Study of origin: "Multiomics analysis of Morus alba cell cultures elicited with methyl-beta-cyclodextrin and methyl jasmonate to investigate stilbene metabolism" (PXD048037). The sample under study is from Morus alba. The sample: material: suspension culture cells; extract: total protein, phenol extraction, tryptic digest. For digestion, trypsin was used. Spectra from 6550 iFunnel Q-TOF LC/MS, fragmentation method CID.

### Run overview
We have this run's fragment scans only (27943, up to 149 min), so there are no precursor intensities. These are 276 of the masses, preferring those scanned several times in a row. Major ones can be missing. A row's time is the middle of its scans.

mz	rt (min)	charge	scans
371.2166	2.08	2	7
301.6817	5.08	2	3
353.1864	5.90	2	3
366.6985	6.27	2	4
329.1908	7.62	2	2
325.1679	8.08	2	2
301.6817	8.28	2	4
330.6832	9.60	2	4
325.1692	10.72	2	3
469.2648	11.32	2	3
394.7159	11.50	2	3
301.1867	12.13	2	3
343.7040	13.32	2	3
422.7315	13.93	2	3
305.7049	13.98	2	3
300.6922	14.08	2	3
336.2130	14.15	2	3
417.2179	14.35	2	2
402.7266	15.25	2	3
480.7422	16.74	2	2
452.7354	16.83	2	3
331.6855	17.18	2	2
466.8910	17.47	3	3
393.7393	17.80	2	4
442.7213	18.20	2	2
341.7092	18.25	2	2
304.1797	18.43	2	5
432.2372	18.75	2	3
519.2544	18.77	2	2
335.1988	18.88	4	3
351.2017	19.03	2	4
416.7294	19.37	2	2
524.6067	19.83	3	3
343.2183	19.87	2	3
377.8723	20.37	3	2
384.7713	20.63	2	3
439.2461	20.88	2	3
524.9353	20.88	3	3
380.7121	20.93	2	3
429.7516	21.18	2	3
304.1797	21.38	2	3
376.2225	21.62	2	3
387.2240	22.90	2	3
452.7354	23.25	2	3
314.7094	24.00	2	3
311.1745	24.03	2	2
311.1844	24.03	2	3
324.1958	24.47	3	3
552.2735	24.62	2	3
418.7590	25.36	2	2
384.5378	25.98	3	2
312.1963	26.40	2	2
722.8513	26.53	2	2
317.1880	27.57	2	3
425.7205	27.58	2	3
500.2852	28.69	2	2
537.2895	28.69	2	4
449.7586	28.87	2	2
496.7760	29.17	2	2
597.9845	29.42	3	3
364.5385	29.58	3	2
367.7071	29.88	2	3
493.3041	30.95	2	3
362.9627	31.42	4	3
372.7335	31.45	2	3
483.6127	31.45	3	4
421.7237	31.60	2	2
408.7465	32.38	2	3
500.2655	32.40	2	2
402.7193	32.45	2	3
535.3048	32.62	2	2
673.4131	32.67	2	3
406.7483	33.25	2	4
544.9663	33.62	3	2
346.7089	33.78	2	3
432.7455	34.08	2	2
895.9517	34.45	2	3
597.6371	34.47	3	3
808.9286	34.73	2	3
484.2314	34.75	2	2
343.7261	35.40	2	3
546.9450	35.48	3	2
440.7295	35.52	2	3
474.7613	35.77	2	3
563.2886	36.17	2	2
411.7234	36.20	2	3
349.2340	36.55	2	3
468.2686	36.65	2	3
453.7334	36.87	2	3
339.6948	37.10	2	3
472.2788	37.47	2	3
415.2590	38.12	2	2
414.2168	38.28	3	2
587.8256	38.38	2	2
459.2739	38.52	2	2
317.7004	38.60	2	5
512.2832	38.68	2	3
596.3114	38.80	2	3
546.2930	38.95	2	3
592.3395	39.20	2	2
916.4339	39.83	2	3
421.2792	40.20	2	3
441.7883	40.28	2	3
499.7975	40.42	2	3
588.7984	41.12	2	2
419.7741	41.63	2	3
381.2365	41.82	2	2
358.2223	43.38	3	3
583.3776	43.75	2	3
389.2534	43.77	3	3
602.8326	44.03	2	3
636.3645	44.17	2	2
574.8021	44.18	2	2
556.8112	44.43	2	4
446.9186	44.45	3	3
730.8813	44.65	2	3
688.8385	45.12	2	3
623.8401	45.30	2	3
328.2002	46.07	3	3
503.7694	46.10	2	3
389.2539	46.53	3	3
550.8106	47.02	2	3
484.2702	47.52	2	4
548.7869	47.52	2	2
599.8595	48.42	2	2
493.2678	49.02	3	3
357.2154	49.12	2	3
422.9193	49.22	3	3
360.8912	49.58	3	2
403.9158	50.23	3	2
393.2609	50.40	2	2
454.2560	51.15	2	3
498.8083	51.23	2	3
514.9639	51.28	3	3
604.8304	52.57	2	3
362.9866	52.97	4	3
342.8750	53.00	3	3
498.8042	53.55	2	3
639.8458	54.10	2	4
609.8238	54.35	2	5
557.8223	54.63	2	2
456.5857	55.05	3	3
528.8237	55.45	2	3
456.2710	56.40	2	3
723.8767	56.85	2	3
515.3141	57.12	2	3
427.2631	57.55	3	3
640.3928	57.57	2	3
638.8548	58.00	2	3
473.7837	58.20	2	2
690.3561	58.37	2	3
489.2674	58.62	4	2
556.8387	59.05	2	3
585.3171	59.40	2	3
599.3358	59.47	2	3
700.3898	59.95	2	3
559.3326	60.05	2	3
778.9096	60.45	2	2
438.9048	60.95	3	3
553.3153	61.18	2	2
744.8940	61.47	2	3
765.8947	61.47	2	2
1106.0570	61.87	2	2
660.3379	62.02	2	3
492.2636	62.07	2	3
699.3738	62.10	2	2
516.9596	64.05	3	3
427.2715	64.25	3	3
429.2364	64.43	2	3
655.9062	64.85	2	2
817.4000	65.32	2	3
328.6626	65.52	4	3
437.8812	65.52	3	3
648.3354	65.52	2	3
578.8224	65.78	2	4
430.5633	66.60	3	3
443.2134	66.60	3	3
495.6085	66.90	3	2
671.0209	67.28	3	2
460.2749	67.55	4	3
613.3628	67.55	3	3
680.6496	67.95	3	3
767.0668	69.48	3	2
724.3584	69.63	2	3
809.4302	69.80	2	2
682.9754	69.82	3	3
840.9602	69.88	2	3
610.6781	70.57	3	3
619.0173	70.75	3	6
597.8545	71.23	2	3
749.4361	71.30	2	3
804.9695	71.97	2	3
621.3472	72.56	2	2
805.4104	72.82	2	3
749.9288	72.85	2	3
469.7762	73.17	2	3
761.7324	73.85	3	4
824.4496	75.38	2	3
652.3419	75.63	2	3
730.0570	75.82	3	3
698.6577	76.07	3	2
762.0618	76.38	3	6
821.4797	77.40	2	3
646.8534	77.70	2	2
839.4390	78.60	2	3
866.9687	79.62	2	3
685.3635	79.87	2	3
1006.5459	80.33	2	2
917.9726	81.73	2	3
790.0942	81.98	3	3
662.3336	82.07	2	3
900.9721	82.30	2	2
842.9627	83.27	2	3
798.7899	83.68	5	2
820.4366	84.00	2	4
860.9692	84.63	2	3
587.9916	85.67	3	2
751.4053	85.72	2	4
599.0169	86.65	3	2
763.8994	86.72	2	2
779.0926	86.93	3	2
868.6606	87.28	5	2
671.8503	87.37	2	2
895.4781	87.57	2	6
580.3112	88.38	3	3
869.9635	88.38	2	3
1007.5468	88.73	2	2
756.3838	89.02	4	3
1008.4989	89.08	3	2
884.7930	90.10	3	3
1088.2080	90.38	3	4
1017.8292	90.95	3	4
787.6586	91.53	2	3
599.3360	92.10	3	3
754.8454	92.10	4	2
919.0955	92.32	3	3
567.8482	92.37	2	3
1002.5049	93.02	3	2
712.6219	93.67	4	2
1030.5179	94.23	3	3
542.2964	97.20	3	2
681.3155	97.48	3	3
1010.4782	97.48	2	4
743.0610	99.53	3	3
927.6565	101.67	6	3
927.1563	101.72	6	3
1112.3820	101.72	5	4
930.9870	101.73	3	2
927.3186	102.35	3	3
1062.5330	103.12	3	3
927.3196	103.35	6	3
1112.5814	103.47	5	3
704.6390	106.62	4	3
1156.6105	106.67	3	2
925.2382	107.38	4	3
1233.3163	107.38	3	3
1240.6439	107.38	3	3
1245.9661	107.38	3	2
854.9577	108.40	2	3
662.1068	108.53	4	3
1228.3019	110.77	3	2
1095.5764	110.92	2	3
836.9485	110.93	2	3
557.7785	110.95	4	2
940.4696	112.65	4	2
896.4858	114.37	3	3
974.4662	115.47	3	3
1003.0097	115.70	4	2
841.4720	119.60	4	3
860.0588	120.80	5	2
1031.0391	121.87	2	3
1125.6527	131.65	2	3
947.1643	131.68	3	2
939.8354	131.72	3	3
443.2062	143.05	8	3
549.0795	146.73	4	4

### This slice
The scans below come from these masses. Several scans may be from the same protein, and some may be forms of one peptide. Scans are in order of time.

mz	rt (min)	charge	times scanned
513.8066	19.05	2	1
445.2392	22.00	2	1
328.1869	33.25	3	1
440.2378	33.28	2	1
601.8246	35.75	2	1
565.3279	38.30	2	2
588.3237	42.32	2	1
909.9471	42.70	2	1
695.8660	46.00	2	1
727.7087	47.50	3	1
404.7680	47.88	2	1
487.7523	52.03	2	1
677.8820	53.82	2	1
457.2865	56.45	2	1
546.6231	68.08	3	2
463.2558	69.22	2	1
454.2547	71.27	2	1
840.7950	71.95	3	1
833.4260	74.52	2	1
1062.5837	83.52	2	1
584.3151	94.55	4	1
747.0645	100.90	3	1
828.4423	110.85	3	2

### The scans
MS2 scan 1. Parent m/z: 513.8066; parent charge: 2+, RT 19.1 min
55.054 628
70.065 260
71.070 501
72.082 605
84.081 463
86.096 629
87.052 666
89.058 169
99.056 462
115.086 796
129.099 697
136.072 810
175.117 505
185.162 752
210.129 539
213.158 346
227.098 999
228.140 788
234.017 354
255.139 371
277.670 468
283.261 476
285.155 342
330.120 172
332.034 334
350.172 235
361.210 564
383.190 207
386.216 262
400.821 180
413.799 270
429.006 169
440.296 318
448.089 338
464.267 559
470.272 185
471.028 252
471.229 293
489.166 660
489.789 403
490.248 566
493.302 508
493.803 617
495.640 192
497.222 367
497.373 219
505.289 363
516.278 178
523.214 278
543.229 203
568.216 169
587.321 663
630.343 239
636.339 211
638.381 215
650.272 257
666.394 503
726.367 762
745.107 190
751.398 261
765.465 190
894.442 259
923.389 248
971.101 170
What each peak is: 175.117 y1, 587.321 y5, 464.267 y8 2+, 213.158 b2, 440.296 b4, 666.394 b6, 765.465 b7, 285.155 y5-H2O 2+, 185.162 a2, 505.289 precursor-NH3 2+, 70.065 Imm-P, 72.082 Imm-V, 86.096 Imm-L/I
Peptide call: VLARPEVSR
Posterior probability: 0.95
Protein: Prohibitin (L484_017655, W9S8G3, Morus notabilis)

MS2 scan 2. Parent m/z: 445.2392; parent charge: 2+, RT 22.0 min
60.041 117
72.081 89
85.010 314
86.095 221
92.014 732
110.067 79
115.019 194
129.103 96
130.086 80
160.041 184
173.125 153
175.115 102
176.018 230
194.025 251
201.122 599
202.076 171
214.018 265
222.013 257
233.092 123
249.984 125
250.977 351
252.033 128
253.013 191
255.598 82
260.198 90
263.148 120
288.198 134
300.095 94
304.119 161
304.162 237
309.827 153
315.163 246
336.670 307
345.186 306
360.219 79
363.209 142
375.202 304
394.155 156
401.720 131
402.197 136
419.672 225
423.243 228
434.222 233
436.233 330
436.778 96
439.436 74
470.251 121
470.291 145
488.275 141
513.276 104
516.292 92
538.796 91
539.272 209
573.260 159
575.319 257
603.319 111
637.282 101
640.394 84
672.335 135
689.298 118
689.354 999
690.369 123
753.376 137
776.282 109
What each peak is: 304.162 y2, 375.202 y3, 488.275 y4, 575.319 y5, 689.354 y6, 345.186 y6 2+, 401.720 y7 2+, 201.122 b2, 315.163 b3, 402.197 b4, 672.335 y6-NH3, 336.670 y6-NH3 2+, 173.125 a2, 436.233 precursor-H2O 2+, 86.095 Imm-L/I
Peptide call: SLNSIAER
Posterior probability: 0.99
Protein: Delta(3,5)-Delta(2,4)-dienoyl-CoA isomerase (L484_017491, W9QLC1, Morus notabilis)

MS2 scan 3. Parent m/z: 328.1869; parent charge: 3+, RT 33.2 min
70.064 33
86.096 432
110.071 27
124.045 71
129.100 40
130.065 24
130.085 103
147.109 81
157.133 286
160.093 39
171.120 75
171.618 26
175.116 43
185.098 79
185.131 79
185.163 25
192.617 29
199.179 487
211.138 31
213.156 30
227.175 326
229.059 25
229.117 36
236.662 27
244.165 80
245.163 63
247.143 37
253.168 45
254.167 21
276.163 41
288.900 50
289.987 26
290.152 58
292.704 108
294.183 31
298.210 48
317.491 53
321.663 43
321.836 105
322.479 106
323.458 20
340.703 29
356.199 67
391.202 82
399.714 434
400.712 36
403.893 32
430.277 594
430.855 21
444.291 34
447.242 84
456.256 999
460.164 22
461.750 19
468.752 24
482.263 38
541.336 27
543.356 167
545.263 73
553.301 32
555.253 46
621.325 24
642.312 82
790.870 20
What each peak is: 147.109 y1, 244.165 y2, 545.263 y4, 642.312 y5, 321.663 y5 2+, 399.714 y6 2+, 456.256 y7 2+, 185.131 b2, 171.120 b3 2+, 553.301 b5, 129.100 y1-H2O, 130.085 y1-NH3, 391.202 y6-NH3 2+, 447.242 y7-H2O 2+, 157.133 a2, 70.064 Imm-P, 86.096 Imm-L/I
Peptide call: ALRPDWPK
Posterior probability: 0.99
Protein: Putative ankyrin repeat protein (L484_024564, W9RTB3, Morus notabilis)

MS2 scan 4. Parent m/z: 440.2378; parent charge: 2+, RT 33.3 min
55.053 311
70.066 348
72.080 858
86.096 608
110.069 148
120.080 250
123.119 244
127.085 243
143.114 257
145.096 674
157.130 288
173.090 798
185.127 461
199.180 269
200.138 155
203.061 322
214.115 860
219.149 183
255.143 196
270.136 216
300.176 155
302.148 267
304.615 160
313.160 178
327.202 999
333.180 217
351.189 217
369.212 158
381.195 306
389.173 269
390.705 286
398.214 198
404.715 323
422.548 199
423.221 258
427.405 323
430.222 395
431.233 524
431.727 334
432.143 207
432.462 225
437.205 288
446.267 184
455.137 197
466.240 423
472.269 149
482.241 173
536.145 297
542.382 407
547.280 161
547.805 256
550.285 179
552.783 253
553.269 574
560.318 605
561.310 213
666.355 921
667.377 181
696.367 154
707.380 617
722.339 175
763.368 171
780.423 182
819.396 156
What each peak is: 466.240 y4, 553.269 y5, 666.355 y6, 390.705 y7 2+, 214.115 b2, 327.202 b3, 763.368 y7-NH3, 431.233 precursor-H2O 2+, 431.727 precursor-NH3 2+, 72.080 Imm-V, 86.096 Imm-L/I, 120.080 Imm-F
Peptide call: VNLSGSFR
Posterior probability: 0.75
Also possible: ATFNLSAR (confidence 0.10); another sequence or form (confidence 0.15)
More than one peptide fits the precursor and some of the fragments.
Protein: a variant or close relative of AT-hook motif nuclear-localized protein (L484_022433, W9R2H5, Morus notabilis), if the peptide is right

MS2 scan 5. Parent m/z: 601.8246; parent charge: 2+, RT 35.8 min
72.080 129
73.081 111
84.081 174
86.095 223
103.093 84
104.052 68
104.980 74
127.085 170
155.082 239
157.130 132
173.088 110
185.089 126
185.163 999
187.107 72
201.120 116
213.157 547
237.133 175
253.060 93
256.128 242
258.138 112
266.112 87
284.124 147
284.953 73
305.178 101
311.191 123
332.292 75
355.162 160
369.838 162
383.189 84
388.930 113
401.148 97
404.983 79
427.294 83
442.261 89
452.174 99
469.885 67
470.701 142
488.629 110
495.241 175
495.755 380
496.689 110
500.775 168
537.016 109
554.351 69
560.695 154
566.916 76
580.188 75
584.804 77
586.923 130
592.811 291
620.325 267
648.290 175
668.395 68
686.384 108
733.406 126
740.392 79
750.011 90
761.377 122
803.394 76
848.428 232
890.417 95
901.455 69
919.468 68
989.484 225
What each peak is: 648.290 y6, 761.377 y7, 890.417 y8, 989.484 y9, 495.241 y9 2+, 213.157 b2, 554.351 b5, 668.395 b6, 185.163 a2, 592.811 precursor-NH3 2+, 72.080 Imm-V, 84.081 Imm-K-NH3, 86.095 Imm-L/I
Peptide call: IVVELNGDNTK at M+1
Posterior probability: 0.98
Protein: protein disulfide-isomerase (L484_026206, W9R659, Morus notabilis)

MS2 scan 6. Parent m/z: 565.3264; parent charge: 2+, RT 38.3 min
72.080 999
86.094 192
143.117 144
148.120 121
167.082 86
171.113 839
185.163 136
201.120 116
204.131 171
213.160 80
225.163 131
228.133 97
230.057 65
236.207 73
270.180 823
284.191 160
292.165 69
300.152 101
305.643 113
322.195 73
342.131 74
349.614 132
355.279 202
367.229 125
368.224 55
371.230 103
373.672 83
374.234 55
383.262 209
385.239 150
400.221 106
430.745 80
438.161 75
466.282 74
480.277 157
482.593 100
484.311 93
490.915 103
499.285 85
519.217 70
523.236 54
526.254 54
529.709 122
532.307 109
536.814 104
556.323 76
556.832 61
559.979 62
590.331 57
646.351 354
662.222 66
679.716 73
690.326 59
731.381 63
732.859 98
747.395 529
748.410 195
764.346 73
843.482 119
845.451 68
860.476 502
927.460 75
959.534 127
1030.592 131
What each peak is: 204.131 y2, 374.234 y4, 532.307 y6, 646.351 y8, 747.395 y9, 860.476 y10, 430.745 y10 2+, 959.534 y11, 480.277 y11 2+, 1030.592 y12, 171.113 b2, 270.180 b3, 383.262 b4, 484.311 b5, 143.117 a2, 556.323 precursor-H2O 2+, 185.163 internal VI-CO, 213.160 internal VI, 228.133 internal GLG, 72.080 Imm-V, 86.094 Imm-L/I
Peptide call: VAVITGGASGLGK
Posterior probability: 0.90
Protein: Sex determination protein tasselseed-2 (L484_008695, W9RB79, Morus notabilis)

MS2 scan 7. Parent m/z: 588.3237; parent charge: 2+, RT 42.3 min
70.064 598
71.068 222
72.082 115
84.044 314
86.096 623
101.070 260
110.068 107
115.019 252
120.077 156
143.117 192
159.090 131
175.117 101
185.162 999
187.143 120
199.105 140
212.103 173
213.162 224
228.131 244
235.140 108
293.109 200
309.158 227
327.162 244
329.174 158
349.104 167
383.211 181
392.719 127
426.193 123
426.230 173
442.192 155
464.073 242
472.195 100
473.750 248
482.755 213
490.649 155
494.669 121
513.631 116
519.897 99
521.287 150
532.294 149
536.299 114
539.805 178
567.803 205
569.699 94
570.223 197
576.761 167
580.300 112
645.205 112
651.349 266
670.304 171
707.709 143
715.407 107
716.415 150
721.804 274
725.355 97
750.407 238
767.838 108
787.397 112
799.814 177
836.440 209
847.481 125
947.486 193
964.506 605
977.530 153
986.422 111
What each peak is: 175.117 y1, 750.407 y6, 977.530 y8, 199.105 b2, 327.162 b3, 426.230 b4, 70.064 Imm-P, 72.082 Imm-V, 84.044 Imm-Q-NH3, 101.070 Imm-Q
Peptide call: PTQVVDVYVR
Posterior probability: 0.85
Also possible: another sequence or form (confidence 0.15)
Protein: 60S ribosomal protein L12 (L484_007651, W9R6G5, Morus notabilis)

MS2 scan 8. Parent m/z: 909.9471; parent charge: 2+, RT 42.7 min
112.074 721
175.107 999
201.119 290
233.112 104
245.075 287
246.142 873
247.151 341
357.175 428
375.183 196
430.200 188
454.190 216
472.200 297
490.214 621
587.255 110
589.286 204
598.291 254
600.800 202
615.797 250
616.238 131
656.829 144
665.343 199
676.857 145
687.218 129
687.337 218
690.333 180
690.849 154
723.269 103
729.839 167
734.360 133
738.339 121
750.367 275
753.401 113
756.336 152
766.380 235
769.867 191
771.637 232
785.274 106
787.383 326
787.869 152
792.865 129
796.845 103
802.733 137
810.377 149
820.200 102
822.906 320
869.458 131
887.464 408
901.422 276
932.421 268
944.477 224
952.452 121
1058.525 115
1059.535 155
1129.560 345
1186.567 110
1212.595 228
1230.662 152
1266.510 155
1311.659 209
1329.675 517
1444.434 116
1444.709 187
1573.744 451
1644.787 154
What each peak is: no ion series assigned
Peptide call: unassigned

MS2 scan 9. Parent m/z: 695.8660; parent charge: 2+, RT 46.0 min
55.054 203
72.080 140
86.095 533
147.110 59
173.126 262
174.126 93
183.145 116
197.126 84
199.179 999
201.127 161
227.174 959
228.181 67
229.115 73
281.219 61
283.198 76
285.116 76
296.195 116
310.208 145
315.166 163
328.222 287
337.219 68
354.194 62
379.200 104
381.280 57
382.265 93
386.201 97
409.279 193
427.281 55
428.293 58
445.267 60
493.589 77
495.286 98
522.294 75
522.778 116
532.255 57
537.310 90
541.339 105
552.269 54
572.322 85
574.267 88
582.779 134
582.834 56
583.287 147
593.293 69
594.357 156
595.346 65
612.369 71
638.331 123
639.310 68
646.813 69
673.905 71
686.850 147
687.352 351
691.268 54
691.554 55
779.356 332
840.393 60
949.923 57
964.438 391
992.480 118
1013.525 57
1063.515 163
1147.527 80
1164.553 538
What each peak is: 147.110 y1, 379.200 y3, 593.293 y5, 779.356 y7, 964.438 y9, 1063.515 y10, 532.255 y10 2+, 1164.553 y11, 582.779 y11 2+, 227.174 b2, 328.222 b3, 612.369 b6, 1147.527 y11-NH3, 574.267 y11-NH3 2+, 310.208 b3-H2O, 409.279 b4-H2O, 594.357 b6-H2O, 595.346 b6-NH3, 199.179 a2, 686.850 precursor-H2O 2+, 687.352 precursor-NH3 2+, 315.166 internal TVN, 386.201 internal TVNA, 72.080 Imm-V, 86.095 Imm-L/I
Peptide call: IITVNAGEDVTMK
Posterior probability: 0.99
Protein: AT-hook motif nuclear-localized protein (L484_022433, W9R2H5, Morus notabilis)

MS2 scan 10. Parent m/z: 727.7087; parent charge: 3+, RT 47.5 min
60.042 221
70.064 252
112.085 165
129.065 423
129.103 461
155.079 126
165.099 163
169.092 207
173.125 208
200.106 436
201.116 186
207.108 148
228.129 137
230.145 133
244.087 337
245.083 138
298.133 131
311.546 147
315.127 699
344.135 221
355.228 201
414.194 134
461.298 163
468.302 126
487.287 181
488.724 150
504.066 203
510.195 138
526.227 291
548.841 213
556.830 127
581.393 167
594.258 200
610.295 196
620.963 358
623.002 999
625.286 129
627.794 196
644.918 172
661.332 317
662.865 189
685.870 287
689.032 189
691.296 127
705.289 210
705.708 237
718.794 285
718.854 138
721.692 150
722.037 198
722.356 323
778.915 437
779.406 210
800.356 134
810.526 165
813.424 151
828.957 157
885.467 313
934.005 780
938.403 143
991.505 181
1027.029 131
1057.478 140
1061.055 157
What each peak is: 810.526 y8, 548.841 y11 2+, 778.915 y15 2+, 885.467 y17 2+, 934.005 y18 2+, 991.505 y19 2+, 1027.029 y20 2+, 129.065 b2, 200.106 b3, 315.127 b4, 526.227 b6, 625.286 b7, 461.298 y9-NH3 2+, 721.692 precursor-H2O 3+, 722.037 precursor-NH3 3+, 70.064 Imm-P, 112.085 Imm-R-NH3
Peptide call: AGADPNVTDEDGTKPILVAAAR
Posterior probability: 0.90
Protein: Putative ankyrin repeat protein (L484_024564, W9RTB3, Morus notabilis)

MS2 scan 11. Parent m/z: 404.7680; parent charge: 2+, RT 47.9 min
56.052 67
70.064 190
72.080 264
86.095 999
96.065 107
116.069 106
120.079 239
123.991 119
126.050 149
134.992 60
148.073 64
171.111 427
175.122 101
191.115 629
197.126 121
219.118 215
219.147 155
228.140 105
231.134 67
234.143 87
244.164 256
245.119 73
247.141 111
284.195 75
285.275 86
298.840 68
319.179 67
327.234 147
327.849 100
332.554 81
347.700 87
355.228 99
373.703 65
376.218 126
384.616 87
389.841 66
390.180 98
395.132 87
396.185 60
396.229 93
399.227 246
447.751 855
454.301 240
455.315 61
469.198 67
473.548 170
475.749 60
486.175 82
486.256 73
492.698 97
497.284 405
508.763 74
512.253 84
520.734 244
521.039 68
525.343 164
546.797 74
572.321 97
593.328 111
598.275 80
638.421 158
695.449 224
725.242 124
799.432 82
What each peak is: 244.164 y2, 454.301 y4, 525.343 y5, 638.421 y6, 695.449 y7, 171.111 b2, 284.195 b3, 355.228 b4, 327.234 a4, 70.064 Imm-P, 86.095 Imm-L/I
Peptide call: LGLAPLPK
Posterior probability: 0.90
Protein: SNAP25-like protein (L484_015252, W9RUV3, Morus notabilis)

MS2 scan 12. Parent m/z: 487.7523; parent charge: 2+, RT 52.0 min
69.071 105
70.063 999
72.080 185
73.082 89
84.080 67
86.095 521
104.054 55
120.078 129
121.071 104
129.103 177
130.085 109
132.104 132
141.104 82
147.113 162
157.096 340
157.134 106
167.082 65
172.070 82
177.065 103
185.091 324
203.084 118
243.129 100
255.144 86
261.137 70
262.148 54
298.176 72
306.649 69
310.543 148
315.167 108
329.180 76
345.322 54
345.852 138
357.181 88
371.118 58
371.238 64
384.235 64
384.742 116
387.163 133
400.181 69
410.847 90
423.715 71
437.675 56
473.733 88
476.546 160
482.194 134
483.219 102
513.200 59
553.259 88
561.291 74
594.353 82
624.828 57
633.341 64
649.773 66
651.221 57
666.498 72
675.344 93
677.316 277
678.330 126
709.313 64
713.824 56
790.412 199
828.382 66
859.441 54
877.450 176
What each peak is: 147.113 y1, 677.316 y6, 790.412 y7, 877.450 y8, 185.091 b2, 298.176 b3, 828.382 b8, 129.103 y1-H2O, 130.085 y1-NH3, 859.441 y8-H2O, 167.082 b2-H2O, 157.096 a2, 172.070 internal GN, 400.181 internal GNEV, 70.063 Imm-P, 72.080 Imm-V, 84.080 Imm-K-NH3, 86.095 Imm-L/I, 104.054 Imm-M
Peptide call: PSIGNEVMK
Posterior probability: 0.95
Protein: Prohibitin (L484_017655, W9S8G3, Morus notabilis)

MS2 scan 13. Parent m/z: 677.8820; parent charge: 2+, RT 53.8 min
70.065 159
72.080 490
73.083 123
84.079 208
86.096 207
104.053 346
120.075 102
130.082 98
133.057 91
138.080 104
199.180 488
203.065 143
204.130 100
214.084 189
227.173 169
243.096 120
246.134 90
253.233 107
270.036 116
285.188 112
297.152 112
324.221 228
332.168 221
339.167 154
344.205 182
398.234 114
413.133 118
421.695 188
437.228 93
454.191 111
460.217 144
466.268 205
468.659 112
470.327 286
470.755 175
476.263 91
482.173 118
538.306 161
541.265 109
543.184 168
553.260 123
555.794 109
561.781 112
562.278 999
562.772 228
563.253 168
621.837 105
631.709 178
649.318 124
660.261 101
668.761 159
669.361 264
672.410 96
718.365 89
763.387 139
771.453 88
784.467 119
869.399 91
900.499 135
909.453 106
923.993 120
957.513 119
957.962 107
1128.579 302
What each peak is: 470.327 y4, 771.453 y7, 900.499 y8, 957.513 y9, 1128.579 y11, 227.173 b2, 398.234 b4, 199.180 a2, 669.361 precursor-NH3 2+, 70.065 Imm-P, 72.080 Imm-V, 84.079 Imm-K-NH3, 86.096 Imm-L/I
Peptide call: LLGNGEVSDPIIK
Posterior probability: 0.90
Protein: AT-rich interactive domain-containing protein 3 (L484_007050, W9S9N4, Morus notabilis)

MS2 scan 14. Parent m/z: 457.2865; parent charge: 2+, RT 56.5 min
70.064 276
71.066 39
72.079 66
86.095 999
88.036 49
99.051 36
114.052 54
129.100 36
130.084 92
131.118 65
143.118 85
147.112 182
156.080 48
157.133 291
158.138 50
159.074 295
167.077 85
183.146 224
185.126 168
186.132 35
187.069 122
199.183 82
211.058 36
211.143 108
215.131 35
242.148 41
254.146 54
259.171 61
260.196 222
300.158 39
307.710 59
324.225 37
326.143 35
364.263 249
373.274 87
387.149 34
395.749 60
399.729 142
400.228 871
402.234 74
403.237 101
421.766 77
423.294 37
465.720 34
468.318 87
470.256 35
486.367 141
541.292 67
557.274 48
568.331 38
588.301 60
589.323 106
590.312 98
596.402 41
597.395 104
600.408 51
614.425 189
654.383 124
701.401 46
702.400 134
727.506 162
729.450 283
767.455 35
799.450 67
What each peak is: 147.112 y1, 260.196 y2, 373.274 y3, 486.367 y4, 600.408 y5, 729.450 y6, 421.766 y7 2+, 185.126 b2, 541.292 b5, 654.383 b6, 767.455 b7, 130.084 y1-NH3, 157.133 a2, 470.256 internal LENL, 86.095 Imm-L/I, 186.132 b2 iso1
Peptide call: ALENLLIK
Posterior probability: 0.90
Protein: Thioredoxin domain-containing protein (L484_003633, W9R3C2, Morus notabilis)

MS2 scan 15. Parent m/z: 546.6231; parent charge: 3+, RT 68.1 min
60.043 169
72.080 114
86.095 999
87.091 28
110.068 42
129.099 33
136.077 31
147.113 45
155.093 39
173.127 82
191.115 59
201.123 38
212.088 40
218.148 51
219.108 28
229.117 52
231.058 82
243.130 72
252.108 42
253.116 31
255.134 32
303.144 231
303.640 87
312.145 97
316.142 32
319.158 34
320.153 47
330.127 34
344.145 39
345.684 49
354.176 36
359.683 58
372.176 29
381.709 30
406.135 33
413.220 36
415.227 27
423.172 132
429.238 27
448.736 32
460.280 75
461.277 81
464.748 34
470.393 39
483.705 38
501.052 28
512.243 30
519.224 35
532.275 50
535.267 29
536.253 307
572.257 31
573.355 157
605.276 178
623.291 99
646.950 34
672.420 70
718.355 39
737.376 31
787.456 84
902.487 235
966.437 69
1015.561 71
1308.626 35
What each peak is: 147.113 y1, 218.148 y2, 460.280 y4, 573.355 y5, 672.420 y6, 787.456 y7, 902.487 y8, 1015.561 y9, 252.108 b2, 423.172 b4, 212.088 b4 2+, 536.253 b5, 623.291 b6, 312.145 b6 2+, 966.437 b9, 201.123 y2-NH3, 519.224 b5-NH3, 605.276 b6-H2O, 303.144 b6-H2O 2+, 303.640 b6-NH3 2+, 718.355 b7-H2O, 359.683 b7-H2O 2+, 737.376 b14-H2O 2+, 229.117 internal LD, 330.127 internal DDV, 344.145 internal LDD, 60.043 Imm-S, 72.080 Imm-V, 86.095 Imm-L/I, 110.068 Imm-H
Peptide call: HNGNISLDDVIEIAK
Posterior probability: 0.99
Protein: 60S ribosomal protein L12 (L484_007651, W9R6G5, Morus notabilis)

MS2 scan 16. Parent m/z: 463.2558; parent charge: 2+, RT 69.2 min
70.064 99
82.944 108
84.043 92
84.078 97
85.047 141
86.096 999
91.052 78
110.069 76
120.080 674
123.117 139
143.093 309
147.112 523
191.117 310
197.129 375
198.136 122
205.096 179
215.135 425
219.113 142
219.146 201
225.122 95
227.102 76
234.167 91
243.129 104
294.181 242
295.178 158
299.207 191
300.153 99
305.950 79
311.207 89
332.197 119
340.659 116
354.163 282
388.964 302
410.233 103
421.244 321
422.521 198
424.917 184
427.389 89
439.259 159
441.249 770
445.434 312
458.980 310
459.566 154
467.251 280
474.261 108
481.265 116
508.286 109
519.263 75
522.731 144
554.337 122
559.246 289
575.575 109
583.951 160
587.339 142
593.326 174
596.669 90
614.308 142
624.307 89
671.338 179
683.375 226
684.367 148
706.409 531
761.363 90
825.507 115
What each peak is: 147.112 y1, 294.181 y2, 441.249 y3, 554.337 y4, 683.375 y5, 243.129 b2, 225.122 b2-H2O, 354.163 b3-H2O, 467.251 b4-H2O, 614.308 b5-H2O, 215.135 a2, 84.043 Imm-E-H2O, 86.096 Imm-L/I, 120.080 Imm-F
Peptide call: ELELFFK
Posterior probability: 0.98
Protein: AT-rich interactive domain-containing protein 3 (L484_007050, W9S9N4, Morus notabilis)

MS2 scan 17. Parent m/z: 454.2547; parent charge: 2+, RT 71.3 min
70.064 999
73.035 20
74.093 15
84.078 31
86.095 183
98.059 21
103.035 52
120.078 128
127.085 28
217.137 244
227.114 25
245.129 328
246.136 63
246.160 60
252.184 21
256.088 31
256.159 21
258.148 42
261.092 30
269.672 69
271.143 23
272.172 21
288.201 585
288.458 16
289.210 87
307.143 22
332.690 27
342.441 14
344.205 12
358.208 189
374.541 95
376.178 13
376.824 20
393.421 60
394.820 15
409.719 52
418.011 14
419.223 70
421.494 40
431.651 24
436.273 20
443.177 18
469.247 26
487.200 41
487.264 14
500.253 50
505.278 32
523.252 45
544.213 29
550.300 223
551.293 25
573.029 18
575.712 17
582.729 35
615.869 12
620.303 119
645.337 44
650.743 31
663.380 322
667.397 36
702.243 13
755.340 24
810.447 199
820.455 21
What each peak is: 288.201 y2, 550.300 y4, 663.380 y5, 810.447 y6, 245.129 b2, 358.208 b3, 505.278 b4, 620.303 b5, 227.114 b2-H2O, 487.264 b4-H2O, 217.137 a2, 523.252 internal FIFD, 70.064 Imm-P, 86.095 Imm-L/I, 120.078 Imm-F
Peptide call: PFIFDIR
Posterior probability: 0.95
Protein: Prohibitin (L484_017655, W9S8G3, Morus notabilis)

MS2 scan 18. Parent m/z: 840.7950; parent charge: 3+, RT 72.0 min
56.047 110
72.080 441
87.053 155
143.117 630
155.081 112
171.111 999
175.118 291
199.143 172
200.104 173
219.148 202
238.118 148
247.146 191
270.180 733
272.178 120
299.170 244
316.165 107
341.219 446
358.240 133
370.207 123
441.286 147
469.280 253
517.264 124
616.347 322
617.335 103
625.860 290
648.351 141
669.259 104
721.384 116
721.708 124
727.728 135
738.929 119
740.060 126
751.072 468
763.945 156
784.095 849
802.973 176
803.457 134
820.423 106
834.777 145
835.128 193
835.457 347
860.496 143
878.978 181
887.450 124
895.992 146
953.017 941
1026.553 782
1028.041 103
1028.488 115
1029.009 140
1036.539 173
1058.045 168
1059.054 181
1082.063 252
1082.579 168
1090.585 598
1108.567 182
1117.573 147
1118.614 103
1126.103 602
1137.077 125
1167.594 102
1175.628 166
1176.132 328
What each peak is: 175.118 y1, 625.860 y11 2+, 738.929 y13 2+, 802.973 y14 2+, 860.496 y15 2+, 895.992 y16 2+, 953.017 y17 2+, 1026.553 y18 2+, 1090.585 y19 2+, 1126.103 y20 2+, 751.072 y20 3+, 1175.628 y21 2+, 784.095 y21 3+, 171.111 b2, 270.180 b3, 341.219 b4, 469.280 b5, 616.347 b6, 441.286 y4-NH3, 617.335 y11-NH3 2+, 1082.063 y19-NH3 2+, 1117.573 y20-NH3 2+, 1059.054 b20-NH3 2+, 143.117 a2, 834.777 precursor-H2O 3+, 835.128 precursor-NH3 3+, 199.143 internal VV, 200.104 internal AQ, 299.170 internal VAQ, 72.080 Imm-V, 835.457 precursor-NH3 3+ iso1, 1176.132 y21 2+ iso1
Peptide call: AVVAQFNADQLLTDRPHVSALVR
Posterior probability: 0.99
Protein: Prohibitin (L484_017655, W9S8G3, Morus notabilis)

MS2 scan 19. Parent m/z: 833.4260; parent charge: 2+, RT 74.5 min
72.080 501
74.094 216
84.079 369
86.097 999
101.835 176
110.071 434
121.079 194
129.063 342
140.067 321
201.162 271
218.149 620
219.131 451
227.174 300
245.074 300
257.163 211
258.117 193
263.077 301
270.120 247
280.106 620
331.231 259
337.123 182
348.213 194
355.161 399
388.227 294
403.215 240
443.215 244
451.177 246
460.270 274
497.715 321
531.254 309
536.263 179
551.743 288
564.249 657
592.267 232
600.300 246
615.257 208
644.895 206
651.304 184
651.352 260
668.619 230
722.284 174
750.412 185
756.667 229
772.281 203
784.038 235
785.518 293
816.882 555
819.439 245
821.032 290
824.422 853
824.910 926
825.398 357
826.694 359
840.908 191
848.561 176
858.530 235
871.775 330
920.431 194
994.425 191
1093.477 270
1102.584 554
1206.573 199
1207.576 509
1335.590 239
What each peak is: 218.149 y2, 331.231 y3, 460.270 y4, 1102.584 y10, 280.106 b2, 337.123 b3, 451.177 b4, 564.249 b5, 994.425 b9, 497.715 b9 2+, 1093.477 b10, 1206.573 b11, 1335.590 b12, 263.077 b2-NH3, 824.422 precursor-H2O 2+, 824.910 precursor-NH3 2+, 72.080 Imm-V, 86.097 Imm-L/I, 110.071 Imm-H
Peptide call: [Formyl]-HNGNISLDDVIEIAK
Posterior probability: 0.30
Also possible: another sequence or form (confidence 0.70)
Protein: 60S ribosomal protein L12 (L484_007651, W9R6G5, Morus notabilis), if the peptide is right

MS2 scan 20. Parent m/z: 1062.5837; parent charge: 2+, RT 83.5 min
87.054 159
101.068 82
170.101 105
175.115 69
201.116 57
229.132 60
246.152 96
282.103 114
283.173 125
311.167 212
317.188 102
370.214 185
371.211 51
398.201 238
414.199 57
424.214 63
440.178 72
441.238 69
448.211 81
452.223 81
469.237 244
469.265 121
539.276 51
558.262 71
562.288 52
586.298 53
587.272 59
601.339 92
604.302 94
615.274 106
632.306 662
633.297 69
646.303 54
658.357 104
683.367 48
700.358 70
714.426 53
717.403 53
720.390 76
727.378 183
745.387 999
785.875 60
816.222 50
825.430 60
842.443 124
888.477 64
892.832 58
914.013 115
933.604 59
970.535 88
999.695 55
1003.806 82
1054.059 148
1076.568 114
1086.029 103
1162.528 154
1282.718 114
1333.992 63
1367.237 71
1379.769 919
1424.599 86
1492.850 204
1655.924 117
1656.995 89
What each peak is: 246.152 y2, 317.188 y3, 601.339 y6, 714.426 y7, 1282.718 y13, 1379.769 y14, 1492.850 y15, 1655.924 y16, 970.535 y19 2+, 398.201 b4, 469.237 b5, 632.306 b6, 745.387 b7, 842.443 b8, 229.132 y2-NH3, 615.274 b6-NH3, 727.378 b7-H2O, 604.302 a6, 1054.059 precursor-NH3 2+, 658.357 internal PNVAYL, 87.054 Imm-N
Peptide call: SPNVAYLPGGNNLLLGLNAGR[Methyl]
Posterior probability: 0.80
Also possible: another sequence or form (confidence 0.20)
Protein: Prohibitin (L484_017655, W9S8G3, Morus notabilis), if the peptide is right

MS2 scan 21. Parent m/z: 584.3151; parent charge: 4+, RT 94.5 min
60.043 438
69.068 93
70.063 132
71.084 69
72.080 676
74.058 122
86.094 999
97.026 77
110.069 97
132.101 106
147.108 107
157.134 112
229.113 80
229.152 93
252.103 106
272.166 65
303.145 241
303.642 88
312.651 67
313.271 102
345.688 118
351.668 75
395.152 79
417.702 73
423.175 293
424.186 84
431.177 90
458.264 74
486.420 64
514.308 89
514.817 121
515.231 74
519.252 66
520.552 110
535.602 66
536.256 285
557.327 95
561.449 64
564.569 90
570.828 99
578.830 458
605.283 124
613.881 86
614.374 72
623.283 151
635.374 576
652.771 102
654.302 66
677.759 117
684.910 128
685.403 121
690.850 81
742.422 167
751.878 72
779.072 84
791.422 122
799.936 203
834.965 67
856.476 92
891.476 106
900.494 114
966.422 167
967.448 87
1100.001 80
What each peak is: 514.308 y8 2+, 578.830 y9 2+, 635.374 y10 2+, 684.910 y11 2+, 742.422 y12 2+, 799.936 y13 2+, 856.476 y14 2+, 423.175 b4, 536.256 b5, 623.283 b6, 966.422 b9, 654.302 b12 2+, 791.422 y13-NH3 2+, 891.476 y15-NH3 2+, 605.283 b6-H2O, 303.145 b6-H2O 2+, 431.177 internal SLDD, 70.063 Imm-P, 72.080 Imm-V, 86.094 Imm-L/I, 110.069 Imm-H
Peptide call: HNGNISLDDVIEIAK[Carbamyl]IMRPR
Posterior probability: 0.35
Also possible: another sequence or form (confidence 0.65)
Protein: 60S ribosomal protein L12 (L484_007651, W9R6G5, Morus notabilis), if the peptide is right

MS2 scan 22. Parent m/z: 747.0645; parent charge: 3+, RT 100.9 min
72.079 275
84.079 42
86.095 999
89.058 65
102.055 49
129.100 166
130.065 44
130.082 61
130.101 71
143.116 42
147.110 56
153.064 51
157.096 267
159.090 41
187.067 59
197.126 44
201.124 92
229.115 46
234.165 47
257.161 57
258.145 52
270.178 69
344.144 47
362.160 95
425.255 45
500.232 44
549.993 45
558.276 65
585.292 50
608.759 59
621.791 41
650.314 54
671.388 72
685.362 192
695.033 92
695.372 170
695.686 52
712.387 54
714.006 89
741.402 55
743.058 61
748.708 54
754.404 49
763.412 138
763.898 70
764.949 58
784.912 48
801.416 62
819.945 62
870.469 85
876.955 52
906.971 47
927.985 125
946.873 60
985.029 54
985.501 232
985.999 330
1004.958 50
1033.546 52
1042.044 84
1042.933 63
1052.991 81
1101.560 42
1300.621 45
What each peak is: 147.110 y1, 671.388 y5, 763.412 y13 2+, 819.945 y14 2+, 870.469 y15 2+, 927.985 y16 2+, 985.501 y17 2+, 1042.044 y18 2+, 695.033 y18 3+, 157.096 b2, 270.178 b3, 500.232 b5, 784.912 b15 2+, 257.161 y2-H2O, 258.145 y2-NH3, 754.404 y13-H2O 2+, 1033.546 y18-NH3 2+, 129.100 a2, 741.402 precursor-NH3 3+, 201.124 internal ID-CO, 229.115 internal ID, 344.144 internal IDD, 72.079 Imm-V, 86.095 Imm-L/I, 102.055 Imm-E, 159.090 Imm-W, 695.372 y18 3+ iso1, 985.999 y17 2+ iso1
Peptide call: GVIDDTIGEGTHFLIPWLQK
Posterior probability: 0.90
Protein: Prohibitin (L484_017655, W9S8G3, Morus notabilis)

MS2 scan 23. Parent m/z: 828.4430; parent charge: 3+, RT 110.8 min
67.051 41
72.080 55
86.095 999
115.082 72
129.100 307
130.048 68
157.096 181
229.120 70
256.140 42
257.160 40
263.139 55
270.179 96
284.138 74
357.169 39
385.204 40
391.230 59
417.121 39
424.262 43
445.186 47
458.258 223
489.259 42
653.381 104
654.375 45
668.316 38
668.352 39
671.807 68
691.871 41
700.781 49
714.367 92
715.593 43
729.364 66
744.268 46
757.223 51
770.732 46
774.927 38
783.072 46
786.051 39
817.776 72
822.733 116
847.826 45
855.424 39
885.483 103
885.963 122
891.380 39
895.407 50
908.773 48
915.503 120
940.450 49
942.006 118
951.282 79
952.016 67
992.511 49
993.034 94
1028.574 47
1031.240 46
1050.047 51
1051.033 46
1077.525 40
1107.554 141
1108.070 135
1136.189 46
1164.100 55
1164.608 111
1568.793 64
Compared with scan 22, this peptide measures about 244.14 Da heavier. Shared peaks include that scan's b2 and b3. Shifted by that mass, divided by the ion's charge: scan 22's y5 to 915.503 (y7 here), y13 2+ to 885.483 (y15 2+ here), y14 2+ to 942.006 (y16 2+ here), y16 2+ to 1050.047 (y18 2+ here), y17 2+ to 1107.554 (y19 2+ here).
What each peak is: 263.139 y2, 391.230 y3, 915.503 y7, 458.258 y7 2+, 1028.574 y8, 885.483 y15 2+, 942.006 y16 2+, 1050.047 y18 2+, 1107.554 y19 2+, 1164.100 y20 2+, 157.096 b2, 270.179 b3, 385.204 b4, 714.367 b7, 671.807 b13 2+, 1568.793 b15, 129.100 a2, 256.140 internal PW-CO, 257.160 internal QK, 284.138 internal PW, 445.186 internal IDDT, 72.080 Imm-V, 86.095 Imm-L/I, 1164.608 y20 2+ iso1
Peptide call: GVIDDTIGEGTHFLIPWLQKPF
Posterior probability: 0.90
Protein: Prohibitin (L484_017655, W9S8G3, Morus notabilis)

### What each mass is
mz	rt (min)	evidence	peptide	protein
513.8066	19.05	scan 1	VLARPEVSR	Prohibitin (W9S8G3)
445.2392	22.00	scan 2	SLNSIAER	Delta(3,5)-Delta(2,4)-dienoyl-CoA isomerase (W9QLC1)
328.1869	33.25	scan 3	ALRPDWPK	Putative ankyrin repeat protein (W9RTB3)
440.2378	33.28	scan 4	VNLSGSFR (uncertain)	a variant or close relative of AT-hook motif nuclear-localized protein (W9R2H5), if the peptide is right
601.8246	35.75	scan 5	IVVELNGDNTK at M+1	protein disulfide-isomerase (W9R659)
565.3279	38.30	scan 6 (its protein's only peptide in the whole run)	VAVITGGASGLGK	Sex determination protein tasselseed-2 (W9RB79) (rests on one peptide)
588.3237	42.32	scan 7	PTQVVDVYVR	60S ribosomal protein L12 (W9R6G5)
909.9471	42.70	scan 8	unlabelled	-
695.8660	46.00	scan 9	IITVNAGEDVTMK	AT-hook motif nuclear-localized protein (W9R2H5)
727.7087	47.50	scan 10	AGADPNVTDEDGTKPILVAAAR	Putative ankyrin repeat protein (W9RTB3)
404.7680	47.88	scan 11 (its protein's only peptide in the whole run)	LGLAPLPK	SNAP25-like protein (W9RUV3) (rests on one peptide)
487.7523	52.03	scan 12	PSIGNEVMK	Prohibitin (W9S8G3)
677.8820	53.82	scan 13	LLGNGEVSDPIIK	AT-rich interactive domain-containing protein 3 (W9S9N4)
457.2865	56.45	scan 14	ALENLLIK	Thioredoxin domain-containing protein (W9R3C2)
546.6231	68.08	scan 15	HNGNISLDDVIEIAK	60S ribosomal protein L12 (W9R6G5)
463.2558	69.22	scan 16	ELELFFK	AT-rich interactive domain-containing protein 3 (W9S9N4)
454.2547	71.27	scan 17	PFIFDIR	Prohibitin (W9S8G3)
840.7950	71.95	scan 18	AVVAQFNADQLLTDRPHVSALVR	Prohibitin (W9S8G3)
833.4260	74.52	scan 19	[Formyl]-HNGNISLDDVIEIAK (only a guess)	60S ribosomal protein L12 (W9R6G5), if the peptide is right
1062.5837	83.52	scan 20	SPNVAYLPGGNNLLLGLNAGR[Methyl] (uncertain)	Prohibitin (W9S8G3), if the peptide is right
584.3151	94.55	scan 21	HNGNISLDDVIEIAK[Carbamyl]IMRPR (only a guess)	60S ribosomal protein L12 (W9R6G5), if the peptide is right
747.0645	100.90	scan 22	GVIDDTIGEGTHFLIPWLQK	Prohibitin (W9S8G3)
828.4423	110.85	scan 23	GVIDDTIGEGTHFLIPWLQKPF	Prohibitin (W9S8G3)

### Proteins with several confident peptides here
- Scans 1, 12, 17, 18, 22 and 23: 6 peptides of Prohibitin (L484_017655, W9S8G3, Morus notabilis). These scans cover residues 49-75, 99-107 and 125-156 of its 279 residues. Scan 20 may belong here too.
- Scans 3 and 10: 2 peptides of Putative ankyrin repeat protein (L484_024564, W9RTB3, Morus notabilis). These scans cover residues 241-262 and 394-401 of its 464 residues.
- Scans 7 and 15: 2 peptides of 60S ribosomal protein L12 (L484_007651, W9R6G5, Morus notabilis). These scans cover residues 7-16 and 101-115 of its 166 residues. Scans 19 and 21 may belong here too.
- Scans 13 and 16: 2 peptides of AT-rich interactive domain-containing protein 3 (L484_007050, W9S9N4, Morus notabilis). These scans cover residues 170-176 and 297-309 of its 453 residues.